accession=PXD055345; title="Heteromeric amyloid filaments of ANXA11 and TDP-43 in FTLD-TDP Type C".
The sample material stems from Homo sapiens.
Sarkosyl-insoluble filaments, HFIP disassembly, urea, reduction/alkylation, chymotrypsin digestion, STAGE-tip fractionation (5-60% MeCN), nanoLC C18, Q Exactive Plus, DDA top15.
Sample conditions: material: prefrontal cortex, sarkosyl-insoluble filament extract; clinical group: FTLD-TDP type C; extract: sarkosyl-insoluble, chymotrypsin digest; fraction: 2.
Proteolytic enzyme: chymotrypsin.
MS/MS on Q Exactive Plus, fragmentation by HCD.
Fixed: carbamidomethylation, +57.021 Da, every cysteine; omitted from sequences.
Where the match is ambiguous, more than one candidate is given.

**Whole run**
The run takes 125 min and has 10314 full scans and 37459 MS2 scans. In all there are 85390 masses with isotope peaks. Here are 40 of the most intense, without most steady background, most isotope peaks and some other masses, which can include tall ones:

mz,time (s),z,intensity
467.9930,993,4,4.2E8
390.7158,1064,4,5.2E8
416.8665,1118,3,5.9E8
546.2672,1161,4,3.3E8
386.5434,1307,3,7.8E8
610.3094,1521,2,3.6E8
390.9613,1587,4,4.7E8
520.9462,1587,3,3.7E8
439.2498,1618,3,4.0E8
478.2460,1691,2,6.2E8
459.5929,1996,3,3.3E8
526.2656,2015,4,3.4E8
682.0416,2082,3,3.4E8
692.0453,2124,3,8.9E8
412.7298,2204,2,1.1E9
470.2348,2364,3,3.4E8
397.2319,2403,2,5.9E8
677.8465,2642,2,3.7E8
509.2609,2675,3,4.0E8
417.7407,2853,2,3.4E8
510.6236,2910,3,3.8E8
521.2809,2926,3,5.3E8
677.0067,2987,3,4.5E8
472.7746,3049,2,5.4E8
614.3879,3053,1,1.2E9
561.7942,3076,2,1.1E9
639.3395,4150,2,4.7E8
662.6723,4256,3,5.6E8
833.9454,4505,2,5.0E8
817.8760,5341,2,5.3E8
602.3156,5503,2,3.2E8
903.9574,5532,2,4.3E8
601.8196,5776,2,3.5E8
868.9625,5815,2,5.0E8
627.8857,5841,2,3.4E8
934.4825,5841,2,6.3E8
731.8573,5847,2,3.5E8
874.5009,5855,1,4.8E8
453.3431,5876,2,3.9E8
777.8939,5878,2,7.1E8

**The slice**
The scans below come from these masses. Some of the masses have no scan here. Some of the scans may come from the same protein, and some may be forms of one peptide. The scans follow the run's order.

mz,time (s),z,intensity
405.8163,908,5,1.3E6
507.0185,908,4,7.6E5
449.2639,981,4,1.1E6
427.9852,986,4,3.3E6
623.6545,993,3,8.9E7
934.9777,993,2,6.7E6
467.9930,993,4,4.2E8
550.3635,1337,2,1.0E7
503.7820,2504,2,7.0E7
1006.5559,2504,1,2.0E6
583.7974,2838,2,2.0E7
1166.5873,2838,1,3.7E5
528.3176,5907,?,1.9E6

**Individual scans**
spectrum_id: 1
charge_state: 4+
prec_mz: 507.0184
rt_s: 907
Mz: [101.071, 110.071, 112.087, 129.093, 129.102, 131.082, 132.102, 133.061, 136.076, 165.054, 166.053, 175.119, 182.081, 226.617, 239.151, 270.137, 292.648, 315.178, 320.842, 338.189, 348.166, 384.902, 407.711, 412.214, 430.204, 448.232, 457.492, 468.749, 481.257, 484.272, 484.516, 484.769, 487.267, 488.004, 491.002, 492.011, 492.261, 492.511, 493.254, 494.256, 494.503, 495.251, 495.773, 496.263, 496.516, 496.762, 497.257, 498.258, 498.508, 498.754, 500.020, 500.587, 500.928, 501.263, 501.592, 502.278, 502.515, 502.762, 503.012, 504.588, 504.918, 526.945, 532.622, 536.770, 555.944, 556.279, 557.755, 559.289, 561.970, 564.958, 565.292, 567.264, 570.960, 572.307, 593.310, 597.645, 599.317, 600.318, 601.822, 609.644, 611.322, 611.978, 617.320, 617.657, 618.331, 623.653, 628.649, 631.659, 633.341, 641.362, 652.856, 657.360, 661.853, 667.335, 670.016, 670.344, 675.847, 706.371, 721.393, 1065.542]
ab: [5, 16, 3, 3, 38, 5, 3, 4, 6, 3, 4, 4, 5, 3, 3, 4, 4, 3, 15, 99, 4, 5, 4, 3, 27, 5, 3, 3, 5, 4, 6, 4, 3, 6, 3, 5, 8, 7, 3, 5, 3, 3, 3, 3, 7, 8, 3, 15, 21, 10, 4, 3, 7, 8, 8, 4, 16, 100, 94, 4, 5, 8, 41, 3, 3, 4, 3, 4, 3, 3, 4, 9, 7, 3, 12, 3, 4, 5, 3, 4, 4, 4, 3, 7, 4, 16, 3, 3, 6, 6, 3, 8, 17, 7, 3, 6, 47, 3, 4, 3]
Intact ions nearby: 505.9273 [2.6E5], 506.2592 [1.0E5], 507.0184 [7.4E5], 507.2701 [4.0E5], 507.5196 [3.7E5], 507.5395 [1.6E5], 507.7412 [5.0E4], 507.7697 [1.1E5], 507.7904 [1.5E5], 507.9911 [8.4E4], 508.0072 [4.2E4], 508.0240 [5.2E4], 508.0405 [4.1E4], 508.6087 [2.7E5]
Rank 1: SARDHQKLEREARICR
Posterior probability: 99%
Runners-up: nothing close
From: Calcium/calmodulin-dependent protein kinase type II subunit alpha (CAMK2A, Q9UQM7) (or a close relative)
Assignments:
ion	m/z
y1	175.119
y3	448.232
y5²⁺	338.189
y7³⁺	320.842
y9²⁺	601.822
y12³⁺	532.622
y13³⁺	570.960
b3	315.178
b4	430.204
b5	567.264
b6²⁺	348.166
b7²⁺	412.214
b8²⁺	468.749
b9	1065.542
b10²⁺	611.322
b11²⁺	675.847
b15³⁺	617.657
y8-NH3²⁺	536.770
y9-NH3²⁺	593.310
y10-NH3²⁺	657.360
y11-NH3²⁺	721.393
b11-NH3²⁺	667.335
a2	131.082
parent-H2O⁴⁺	502.515
parent-NH3⁴⁺	502.762
internal ARIC	501.263
imm Q	101.071
imm H	110.071
imm R-NH3	112.087
parent-NH3⁴⁺ isotope	503.012

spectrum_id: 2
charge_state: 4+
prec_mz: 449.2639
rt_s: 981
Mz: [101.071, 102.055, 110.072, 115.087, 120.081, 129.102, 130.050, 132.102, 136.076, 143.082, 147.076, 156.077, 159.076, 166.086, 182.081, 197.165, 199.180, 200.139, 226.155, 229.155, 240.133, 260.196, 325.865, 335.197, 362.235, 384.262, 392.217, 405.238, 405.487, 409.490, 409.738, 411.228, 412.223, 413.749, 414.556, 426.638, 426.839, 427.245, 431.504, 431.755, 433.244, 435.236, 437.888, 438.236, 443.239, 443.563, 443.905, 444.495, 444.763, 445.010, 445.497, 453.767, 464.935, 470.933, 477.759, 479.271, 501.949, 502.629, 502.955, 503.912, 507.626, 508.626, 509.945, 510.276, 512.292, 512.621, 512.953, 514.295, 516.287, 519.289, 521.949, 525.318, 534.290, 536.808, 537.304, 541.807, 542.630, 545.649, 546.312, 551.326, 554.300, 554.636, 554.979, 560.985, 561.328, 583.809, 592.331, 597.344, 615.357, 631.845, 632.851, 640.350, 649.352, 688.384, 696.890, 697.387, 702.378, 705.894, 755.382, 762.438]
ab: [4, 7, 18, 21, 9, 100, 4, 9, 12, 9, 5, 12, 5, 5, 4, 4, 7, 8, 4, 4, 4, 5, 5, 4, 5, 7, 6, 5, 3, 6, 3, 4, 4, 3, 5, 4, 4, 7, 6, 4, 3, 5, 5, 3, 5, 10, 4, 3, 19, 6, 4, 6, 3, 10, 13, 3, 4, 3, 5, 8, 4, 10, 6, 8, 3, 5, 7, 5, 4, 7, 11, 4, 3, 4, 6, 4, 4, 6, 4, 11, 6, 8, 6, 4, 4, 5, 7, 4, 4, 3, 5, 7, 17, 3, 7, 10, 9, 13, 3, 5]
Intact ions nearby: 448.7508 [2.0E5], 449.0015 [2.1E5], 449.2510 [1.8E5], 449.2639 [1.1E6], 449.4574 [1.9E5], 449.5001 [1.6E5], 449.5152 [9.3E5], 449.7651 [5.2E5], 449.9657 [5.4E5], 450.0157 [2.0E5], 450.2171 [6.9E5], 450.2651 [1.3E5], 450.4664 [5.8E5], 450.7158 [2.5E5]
Rank 1: AAKIINTKKLSARDHQ
Posterior probability: 99%
Runners-up: nothing close
From: Calcium/calmodulin-dependent protein kinase type II subunit alpha (CAMK2A, Q9UQM7) (or a close relative)
Assignments:
ion	m/z
y1	147.076
y8²⁺	477.759
y9²⁺	541.807
y10²⁺	592.331
y11²⁺	649.352
y12²⁺	705.894
y12³⁺	470.933
y13²⁺	762.438
y13³⁺	508.626
y14³⁺	551.326
y15⁴⁺	431.504
b2	143.082
b4	384.262
y1-NH3	130.050
y11-H2O²⁺	640.350
y12-H2O²⁺	696.890
y12-NH3²⁺	697.387
a2	115.087
parent-H2O⁴⁺	444.763
parent-NH3⁴⁺	445.010
imm Q	101.071
imm H	110.072
y15⁴⁺ isotope	431.755

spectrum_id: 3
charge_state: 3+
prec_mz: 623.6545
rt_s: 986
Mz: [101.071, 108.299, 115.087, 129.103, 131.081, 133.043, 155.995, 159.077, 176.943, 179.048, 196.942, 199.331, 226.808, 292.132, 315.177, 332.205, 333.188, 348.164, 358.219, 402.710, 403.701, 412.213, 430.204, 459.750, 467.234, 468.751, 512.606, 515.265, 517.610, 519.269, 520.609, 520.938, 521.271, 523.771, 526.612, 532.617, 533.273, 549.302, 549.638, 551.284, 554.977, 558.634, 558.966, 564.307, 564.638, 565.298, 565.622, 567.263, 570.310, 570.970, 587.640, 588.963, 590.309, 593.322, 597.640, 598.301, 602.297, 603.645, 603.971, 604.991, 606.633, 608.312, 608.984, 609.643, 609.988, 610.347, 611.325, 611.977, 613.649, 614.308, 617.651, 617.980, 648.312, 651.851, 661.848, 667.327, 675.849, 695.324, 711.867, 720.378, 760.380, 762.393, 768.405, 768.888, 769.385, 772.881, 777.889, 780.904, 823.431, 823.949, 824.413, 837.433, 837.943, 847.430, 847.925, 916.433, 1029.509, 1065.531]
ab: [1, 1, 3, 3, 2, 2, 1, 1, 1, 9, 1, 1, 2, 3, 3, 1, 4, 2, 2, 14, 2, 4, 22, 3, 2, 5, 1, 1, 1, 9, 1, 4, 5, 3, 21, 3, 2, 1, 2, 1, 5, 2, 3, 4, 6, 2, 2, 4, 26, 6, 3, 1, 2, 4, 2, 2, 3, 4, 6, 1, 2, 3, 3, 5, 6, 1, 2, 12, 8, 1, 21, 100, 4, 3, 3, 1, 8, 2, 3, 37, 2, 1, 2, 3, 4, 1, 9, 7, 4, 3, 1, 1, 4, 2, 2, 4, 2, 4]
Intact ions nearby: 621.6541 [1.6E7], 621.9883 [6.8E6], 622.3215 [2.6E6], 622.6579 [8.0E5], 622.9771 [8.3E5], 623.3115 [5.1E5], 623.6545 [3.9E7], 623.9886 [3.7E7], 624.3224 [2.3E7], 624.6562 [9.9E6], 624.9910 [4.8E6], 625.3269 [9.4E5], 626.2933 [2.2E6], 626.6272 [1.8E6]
Relative to scan 1, this peptide measures about 156.10 Da lighter. Recurring here: that scan's b4, b5, b6²⁺, b7²⁺, b8²⁺, b9, b10²⁺ and b11²⁺. Moved by the same mass, divided by the ion's charge: scan 1's y3 to 292.132 (y2 here), y9²⁺ to 523.771 (y8²⁺ here).
Rank 1: SARDHQKLEREARIC
Posterior probability: 99%
Runners-up: nothing close
From: Calcium/calmodulin-dependent protein kinase type II subunit alpha (CAMK2A, Q9UQM7) (or a close relative)
Assignments:
ion	m/z
y1	179.048
y2	292.132
y4	519.269
y5	648.312
y6²⁺	402.710
y7²⁺	467.234
y8²⁺	523.771
y10²⁺	651.851
y11²⁺	720.378
y12²⁺	777.889
b2	159.077
b3	315.177
b4	430.204
b5	567.263
b6	695.324
b6²⁺	348.164
b7²⁺	412.213
b8²⁺	468.751
b9	1065.531
b9²⁺	533.273
b10²⁺	611.325
b11²⁺	675.849
y7-NH3	916.433
y8-NH3	1029.509
y8-NH3²⁺	515.265
y11-NH3²⁺	711.867
y12-H2O²⁺	768.888
y12-NH3²⁺	769.385
y13-NH3²⁺	847.430
b7-NH3²⁺	403.701
b8-H2O²⁺	459.750
b11-NH3²⁺	667.327
b13-NH3²⁺	780.904
b14-NH3²⁺	837.433
a2	131.081
parent-H2O³⁺	617.651
parent-NH3³⁺	617.980
imm Q	101.071
imm C(cam)	133.043
y13-NH3²⁺ isotope	847.925

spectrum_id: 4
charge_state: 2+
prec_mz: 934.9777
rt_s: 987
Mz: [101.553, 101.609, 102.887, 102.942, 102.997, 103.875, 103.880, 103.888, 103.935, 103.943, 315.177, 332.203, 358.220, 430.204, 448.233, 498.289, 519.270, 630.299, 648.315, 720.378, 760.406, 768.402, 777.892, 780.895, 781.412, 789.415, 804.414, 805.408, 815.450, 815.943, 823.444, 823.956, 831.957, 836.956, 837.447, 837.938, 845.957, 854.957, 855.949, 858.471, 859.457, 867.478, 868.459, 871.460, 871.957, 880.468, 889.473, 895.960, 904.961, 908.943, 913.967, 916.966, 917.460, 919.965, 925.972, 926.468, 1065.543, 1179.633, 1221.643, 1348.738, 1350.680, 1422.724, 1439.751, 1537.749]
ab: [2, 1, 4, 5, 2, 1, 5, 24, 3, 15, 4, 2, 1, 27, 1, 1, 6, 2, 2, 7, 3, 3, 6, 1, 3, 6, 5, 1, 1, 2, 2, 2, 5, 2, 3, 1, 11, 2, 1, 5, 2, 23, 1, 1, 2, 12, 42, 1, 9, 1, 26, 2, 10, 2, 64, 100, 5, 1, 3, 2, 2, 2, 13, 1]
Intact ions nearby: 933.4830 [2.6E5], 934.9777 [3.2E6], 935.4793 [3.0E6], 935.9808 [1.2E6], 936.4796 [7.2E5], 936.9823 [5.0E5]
Same neutral mass as scan 3, in a different charge state and at about the same time. Recurring here: that scan's b3, b4, b9, y4, y5, y11²⁺ and y12²⁺.
Rank 1: SARDHQKLEREARIC
Posterior probability: 99%
Runners-up: nothing close
From: Calcium/calmodulin-dependent protein kinase type II subunit alpha (CAMK2A, Q9UQM7) (or a close relative)
Assignments:
ion	m/z
y3	448.233
y4	519.270
y5	648.315
y6	804.414
y11	1439.751
y11²⁺	720.378
y12²⁺	777.892
y13²⁺	855.949
b3	315.177
b4	430.204
b9	1065.543
b10	1221.643
b11	1350.680
b13²⁺	789.415
b14²⁺	845.957
y5-H2O	630.299
y11-NH3	1422.724
y12-NH3	1537.749
b7-H2O	805.408
b13-NH3²⁺	780.895
b14-H2O²⁺	836.956
b14-NH3²⁺	837.447
parent-H2O²⁺	925.972
parent-NH3²⁺	926.468

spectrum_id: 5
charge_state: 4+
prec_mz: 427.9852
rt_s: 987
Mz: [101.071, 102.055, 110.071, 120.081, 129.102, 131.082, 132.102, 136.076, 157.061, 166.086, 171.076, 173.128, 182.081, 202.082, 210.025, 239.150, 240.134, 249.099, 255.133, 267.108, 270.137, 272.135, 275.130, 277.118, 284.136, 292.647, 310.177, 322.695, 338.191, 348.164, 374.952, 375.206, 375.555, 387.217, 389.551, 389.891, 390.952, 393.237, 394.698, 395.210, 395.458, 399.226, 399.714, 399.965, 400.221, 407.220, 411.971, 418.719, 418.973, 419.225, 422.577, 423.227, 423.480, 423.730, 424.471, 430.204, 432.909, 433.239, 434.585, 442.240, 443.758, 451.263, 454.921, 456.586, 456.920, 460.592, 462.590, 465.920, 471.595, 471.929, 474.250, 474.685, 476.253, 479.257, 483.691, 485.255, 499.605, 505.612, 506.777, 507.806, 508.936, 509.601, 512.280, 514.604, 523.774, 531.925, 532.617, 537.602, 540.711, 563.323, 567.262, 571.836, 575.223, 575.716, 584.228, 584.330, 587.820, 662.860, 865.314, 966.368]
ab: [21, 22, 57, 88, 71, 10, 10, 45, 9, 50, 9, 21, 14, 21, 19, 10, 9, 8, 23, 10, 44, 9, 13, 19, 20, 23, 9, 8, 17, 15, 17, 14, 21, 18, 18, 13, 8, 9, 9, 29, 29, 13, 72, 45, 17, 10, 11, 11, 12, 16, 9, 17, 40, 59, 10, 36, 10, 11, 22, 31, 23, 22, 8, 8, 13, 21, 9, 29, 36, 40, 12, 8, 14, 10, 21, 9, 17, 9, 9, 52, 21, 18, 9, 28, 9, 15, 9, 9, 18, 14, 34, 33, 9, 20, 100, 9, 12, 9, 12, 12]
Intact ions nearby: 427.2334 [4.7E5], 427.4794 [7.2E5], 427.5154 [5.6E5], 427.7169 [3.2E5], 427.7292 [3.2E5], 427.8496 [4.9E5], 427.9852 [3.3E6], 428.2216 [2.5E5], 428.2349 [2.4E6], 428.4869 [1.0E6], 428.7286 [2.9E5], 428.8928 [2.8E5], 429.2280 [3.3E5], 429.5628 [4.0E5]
Relative to scan 3, this peptide measures about 160.03 Da lighter. Shared peaks include that scan's b4, b5 and b6²⁺. Moved by the same mass, divided by the ion's charge: that scan's y2 to 132.102 (y1 here), y6²⁺ to 322.695 (y5²⁺ here), y7²⁺ to 387.217 (y6²⁺ here), y8²⁺ to 443.758 (y7²⁺ here), y10²⁺ to 571.836 (y9²⁺ here).
Rank 1: SARDHQKLEREARI
Posterior probability: 99%
Runners-up: nothing close
From: Calcium/calmodulin-dependent protein kinase type II subunit alpha (CAMK2A, Q9UQM7) (or a close relative)
Assignments:
ion	m/z
y1	132.102
y5²⁺	322.695
y6²⁺	387.217
y7²⁺	443.758
y8²⁺	507.806
y9²⁺	571.836
b4	430.204
b5	567.262
b5²⁺	284.136
b6²⁺	348.164
y9-NH3²⁺	563.323
b5-H2O²⁺	275.130
a2	131.082
parent-H2O⁴⁺	423.480
parent-NH3⁴⁺	423.730
imm Q	101.071
imm E	102.055
imm H	110.071

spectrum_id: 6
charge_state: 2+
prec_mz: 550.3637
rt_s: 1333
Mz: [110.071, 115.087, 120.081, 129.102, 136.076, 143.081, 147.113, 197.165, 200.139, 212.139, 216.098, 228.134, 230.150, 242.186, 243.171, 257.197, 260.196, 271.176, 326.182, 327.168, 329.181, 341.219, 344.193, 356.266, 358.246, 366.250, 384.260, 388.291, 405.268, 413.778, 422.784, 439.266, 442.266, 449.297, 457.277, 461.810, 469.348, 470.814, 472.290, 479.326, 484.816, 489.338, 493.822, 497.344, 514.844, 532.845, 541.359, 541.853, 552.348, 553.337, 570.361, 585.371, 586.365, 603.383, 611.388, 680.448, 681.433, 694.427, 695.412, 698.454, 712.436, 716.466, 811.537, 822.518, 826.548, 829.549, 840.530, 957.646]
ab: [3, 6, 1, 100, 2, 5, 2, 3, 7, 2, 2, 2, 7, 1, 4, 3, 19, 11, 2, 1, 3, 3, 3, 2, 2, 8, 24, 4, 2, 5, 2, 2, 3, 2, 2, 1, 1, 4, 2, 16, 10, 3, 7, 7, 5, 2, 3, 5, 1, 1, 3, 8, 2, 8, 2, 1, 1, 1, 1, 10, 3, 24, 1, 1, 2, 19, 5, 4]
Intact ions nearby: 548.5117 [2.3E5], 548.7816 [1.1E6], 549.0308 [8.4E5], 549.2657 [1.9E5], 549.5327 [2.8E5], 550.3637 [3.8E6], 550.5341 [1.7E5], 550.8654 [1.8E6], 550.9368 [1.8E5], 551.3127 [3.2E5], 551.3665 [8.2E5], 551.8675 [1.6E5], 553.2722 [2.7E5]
Rank 1: AAKIINTKKL
Posterior probability: 99%
Runners-up: nothing close
From: Calcium/calmodulin-dependent protein kinase type II subunit alpha (CAMK2A, Q9UQM7) (or a close relative)
Assignments:
ion	m/z
y2	260.196
y3	388.291
y4	489.338
y5	603.383
y6	716.466
y7	829.549
y8	957.646
y8²⁺	479.326
y9²⁺	514.844
b2	143.081
b3	271.176
b4	384.260
b5	497.344
b6	611.388
b7	712.436
b8	840.530
b9²⁺	484.816
y2-H2O	242.186
y2-NH3	243.171
y5-H2O	585.371
y6-H2O	698.454
y7-H2O	811.537
y8-NH3²⁺	470.814
b4-H2O	366.250
b7-H2O	694.427
b7-NH3	695.412
b8-H2O	822.518
a2	115.087
a4	356.266
a5	469.348
parent-H2O²⁺	541.359
parent-NH3²⁺	541.853
internal AK	200.139
internal TK-H2O	212.139
internal NT	216.098
internal IN	228.134
internal TK	230.150
internal KK	257.197
internal NTK-H2O	326.182
internal INT	329.181
internal IIN	341.219
internal NTK	344.193
internal TKK	358.246
internal IINT	442.266
internal INTK	457.277
internal NTKK	472.290

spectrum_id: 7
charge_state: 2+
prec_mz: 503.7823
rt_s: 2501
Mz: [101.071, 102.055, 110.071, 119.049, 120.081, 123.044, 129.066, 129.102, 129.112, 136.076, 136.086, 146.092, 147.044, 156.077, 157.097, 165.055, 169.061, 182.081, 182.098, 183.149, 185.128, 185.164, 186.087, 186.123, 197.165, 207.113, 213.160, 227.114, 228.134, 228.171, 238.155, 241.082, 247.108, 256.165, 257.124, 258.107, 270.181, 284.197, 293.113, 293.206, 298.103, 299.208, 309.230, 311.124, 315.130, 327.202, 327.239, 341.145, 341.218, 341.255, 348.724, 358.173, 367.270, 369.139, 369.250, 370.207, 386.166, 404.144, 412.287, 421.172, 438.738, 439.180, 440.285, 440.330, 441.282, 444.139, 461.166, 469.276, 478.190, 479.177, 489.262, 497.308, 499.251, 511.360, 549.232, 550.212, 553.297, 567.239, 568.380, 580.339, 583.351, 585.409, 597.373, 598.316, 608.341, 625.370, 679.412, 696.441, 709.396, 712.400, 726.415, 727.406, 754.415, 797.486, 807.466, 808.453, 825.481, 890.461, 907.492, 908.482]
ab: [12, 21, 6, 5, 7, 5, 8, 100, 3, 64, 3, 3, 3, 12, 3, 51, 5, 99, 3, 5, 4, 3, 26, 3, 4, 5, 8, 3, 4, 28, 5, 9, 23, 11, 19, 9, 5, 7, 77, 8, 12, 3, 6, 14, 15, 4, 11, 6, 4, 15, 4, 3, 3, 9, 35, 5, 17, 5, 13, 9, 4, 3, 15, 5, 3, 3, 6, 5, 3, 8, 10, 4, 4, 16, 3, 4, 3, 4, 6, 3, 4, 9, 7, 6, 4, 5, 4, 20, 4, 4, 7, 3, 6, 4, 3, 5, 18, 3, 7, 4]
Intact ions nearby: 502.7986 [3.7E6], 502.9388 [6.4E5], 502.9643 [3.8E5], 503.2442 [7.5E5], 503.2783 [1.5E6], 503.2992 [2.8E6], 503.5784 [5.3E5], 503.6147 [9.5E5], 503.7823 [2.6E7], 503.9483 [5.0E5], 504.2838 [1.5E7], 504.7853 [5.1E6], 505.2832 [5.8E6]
Rank 1: VKVLAGQEY
Posterior probability: 99%
Runners-up: nothing close
From: Calcium/calmodulin-dependent protein kinase type II subunit alpha (CAMK2A, Q9UQM7)
Assignments:
ion	m/z
y1	182.081
y2	311.124
y3	439.180
y5	567.239
y8	907.492
b2	228.171
b3	327.239
b5	511.360
b6	568.380
b7	696.441
b7²⁺	348.724
b8	825.481
y2-H2O	293.113
y3-H2O	421.172
y4-H2O	478.190
y4-NH3	479.177
y5-H2O	549.232
y5-NH3	550.212
y8-NH3	890.461
b3-H2O	309.230
b7-NH3	679.412
b8-H2O	807.466
b8-NH3	808.453
a8	797.486
internal AGQ	257.124
internal VLA	284.197
internal GQE	315.130
internal VLAG	341.218
internal KVL	341.255
internal LAGQ	370.207
internal AGQE	386.166
imm Q	101.071
imm E	102.055
imm Y	136.076

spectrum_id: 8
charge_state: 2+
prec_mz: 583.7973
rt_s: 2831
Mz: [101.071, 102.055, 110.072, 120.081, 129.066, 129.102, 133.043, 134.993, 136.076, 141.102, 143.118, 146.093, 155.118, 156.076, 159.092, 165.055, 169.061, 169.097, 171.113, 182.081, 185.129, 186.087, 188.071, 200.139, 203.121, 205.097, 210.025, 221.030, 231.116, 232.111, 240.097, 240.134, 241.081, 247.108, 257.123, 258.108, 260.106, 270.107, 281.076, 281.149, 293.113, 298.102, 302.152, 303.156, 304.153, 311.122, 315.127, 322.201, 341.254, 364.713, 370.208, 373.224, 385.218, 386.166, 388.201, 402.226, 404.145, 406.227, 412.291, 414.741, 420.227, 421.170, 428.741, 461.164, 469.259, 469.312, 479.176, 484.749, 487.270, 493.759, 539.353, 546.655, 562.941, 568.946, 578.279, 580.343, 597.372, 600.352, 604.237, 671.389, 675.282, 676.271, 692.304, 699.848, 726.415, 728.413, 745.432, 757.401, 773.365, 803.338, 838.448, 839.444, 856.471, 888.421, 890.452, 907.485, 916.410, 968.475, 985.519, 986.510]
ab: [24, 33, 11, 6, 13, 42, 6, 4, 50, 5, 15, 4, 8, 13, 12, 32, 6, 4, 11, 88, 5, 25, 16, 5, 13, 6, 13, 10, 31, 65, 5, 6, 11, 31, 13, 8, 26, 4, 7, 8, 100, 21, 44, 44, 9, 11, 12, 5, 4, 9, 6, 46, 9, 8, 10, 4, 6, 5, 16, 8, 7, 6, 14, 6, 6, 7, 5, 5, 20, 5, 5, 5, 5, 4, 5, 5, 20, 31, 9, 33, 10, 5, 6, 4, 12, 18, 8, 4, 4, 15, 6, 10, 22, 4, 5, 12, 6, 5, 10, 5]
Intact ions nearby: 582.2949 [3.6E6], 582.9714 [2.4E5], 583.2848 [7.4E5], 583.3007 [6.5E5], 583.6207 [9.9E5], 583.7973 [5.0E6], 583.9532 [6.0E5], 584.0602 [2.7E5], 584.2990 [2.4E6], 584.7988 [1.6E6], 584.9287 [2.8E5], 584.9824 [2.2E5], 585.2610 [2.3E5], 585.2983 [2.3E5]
Compared with scan 7, the neutral mass is about 160.03 Da heavier. The peaks in common include that scan's y1, y2 and y8. Moved by the same mass: scan 7's b2 to 388.201 (b3 here), b3 to 487.270 (b4 here), b5 to 671.389 (b6 here), b6 to 728.413 (b7 here), b7 to 856.471 (b8 here).
Rank 1: CVKVLAGQEY
Posterior probability: 99%
Runners-up: nothing close
From: Calcium/calmodulin-dependent protein kinase type II subunit alpha (CAMK2A, Q9UQM7)
Assignments:
ion	m/z
y1	182.081
y2	311.122
y8	907.485
b2	260.106
b3	388.201
b4	487.270
b5	600.352
b6	671.389
b7	728.413
b7²⁺	364.713
b8	856.471
b8²⁺	428.741
b9	985.519
y2-H2O	293.113
y3-H2O	421.170
y4-NH3	479.176
y8-NH3	890.452
b4-H2O	469.259
b8-H2O	838.448
b8-NH3	839.444
b8-NH3²⁺	420.227
b9-NH3	968.475
b9-NH3²⁺	484.749
a1	133.043
a2	232.111
internal AG	129.066
internal LA	185.129
internal GQ	186.087
internal QE-H2O	240.097
internal AGQ	257.123
internal QE	258.108
internal GQE	315.127
internal KVL	341.254
internal LAGQ	370.208
internal AGQE	386.166
internal KVLA	412.291
imm Q	101.071
imm E	102.055
imm Y	136.076

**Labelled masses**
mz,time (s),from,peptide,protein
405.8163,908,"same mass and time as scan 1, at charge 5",SARDHQKLEREARICR,CAMK2A (or a close relative)
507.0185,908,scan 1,SARDHQKLEREARICR,CAMK2A (or a close relative)
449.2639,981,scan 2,AAKIINTKKLSARDHQ,CAMK2A (or a close relative)
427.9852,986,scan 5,SARDHQKLEREARI,CAMK2A (or a close relative)
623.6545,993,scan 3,SARDHQKLEREARIC,CAMK2A (or a close relative)
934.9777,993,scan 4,SARDHQKLEREARIC,CAMK2A (or a close relative)
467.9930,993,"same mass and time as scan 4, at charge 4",SARDHQKLEREARIC,CAMK2A (or a close relative)
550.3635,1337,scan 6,AAKIINTKKL,CAMK2A (or a close relative)
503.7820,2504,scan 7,VKVLAGQEY,CAMK2A
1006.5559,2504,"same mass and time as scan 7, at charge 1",VKVLAGQEY,CAMK2A
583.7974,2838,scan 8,CVKVLAGQEY,CAMK2A
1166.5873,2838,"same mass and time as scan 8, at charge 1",CVKVLAGQEY,CAMK2A
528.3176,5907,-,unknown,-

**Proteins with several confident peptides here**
- Scans 1, 2, 3, 4, 5, 6, 7 and 8: 7 peptides of Calcium/calmodulin-dependent protein kinase type II subunit alpha (CAMK2A, Q9UQM7). These scans cover residues 30-65 of its 478 residues. 5 of the peptides could also come from a close relative.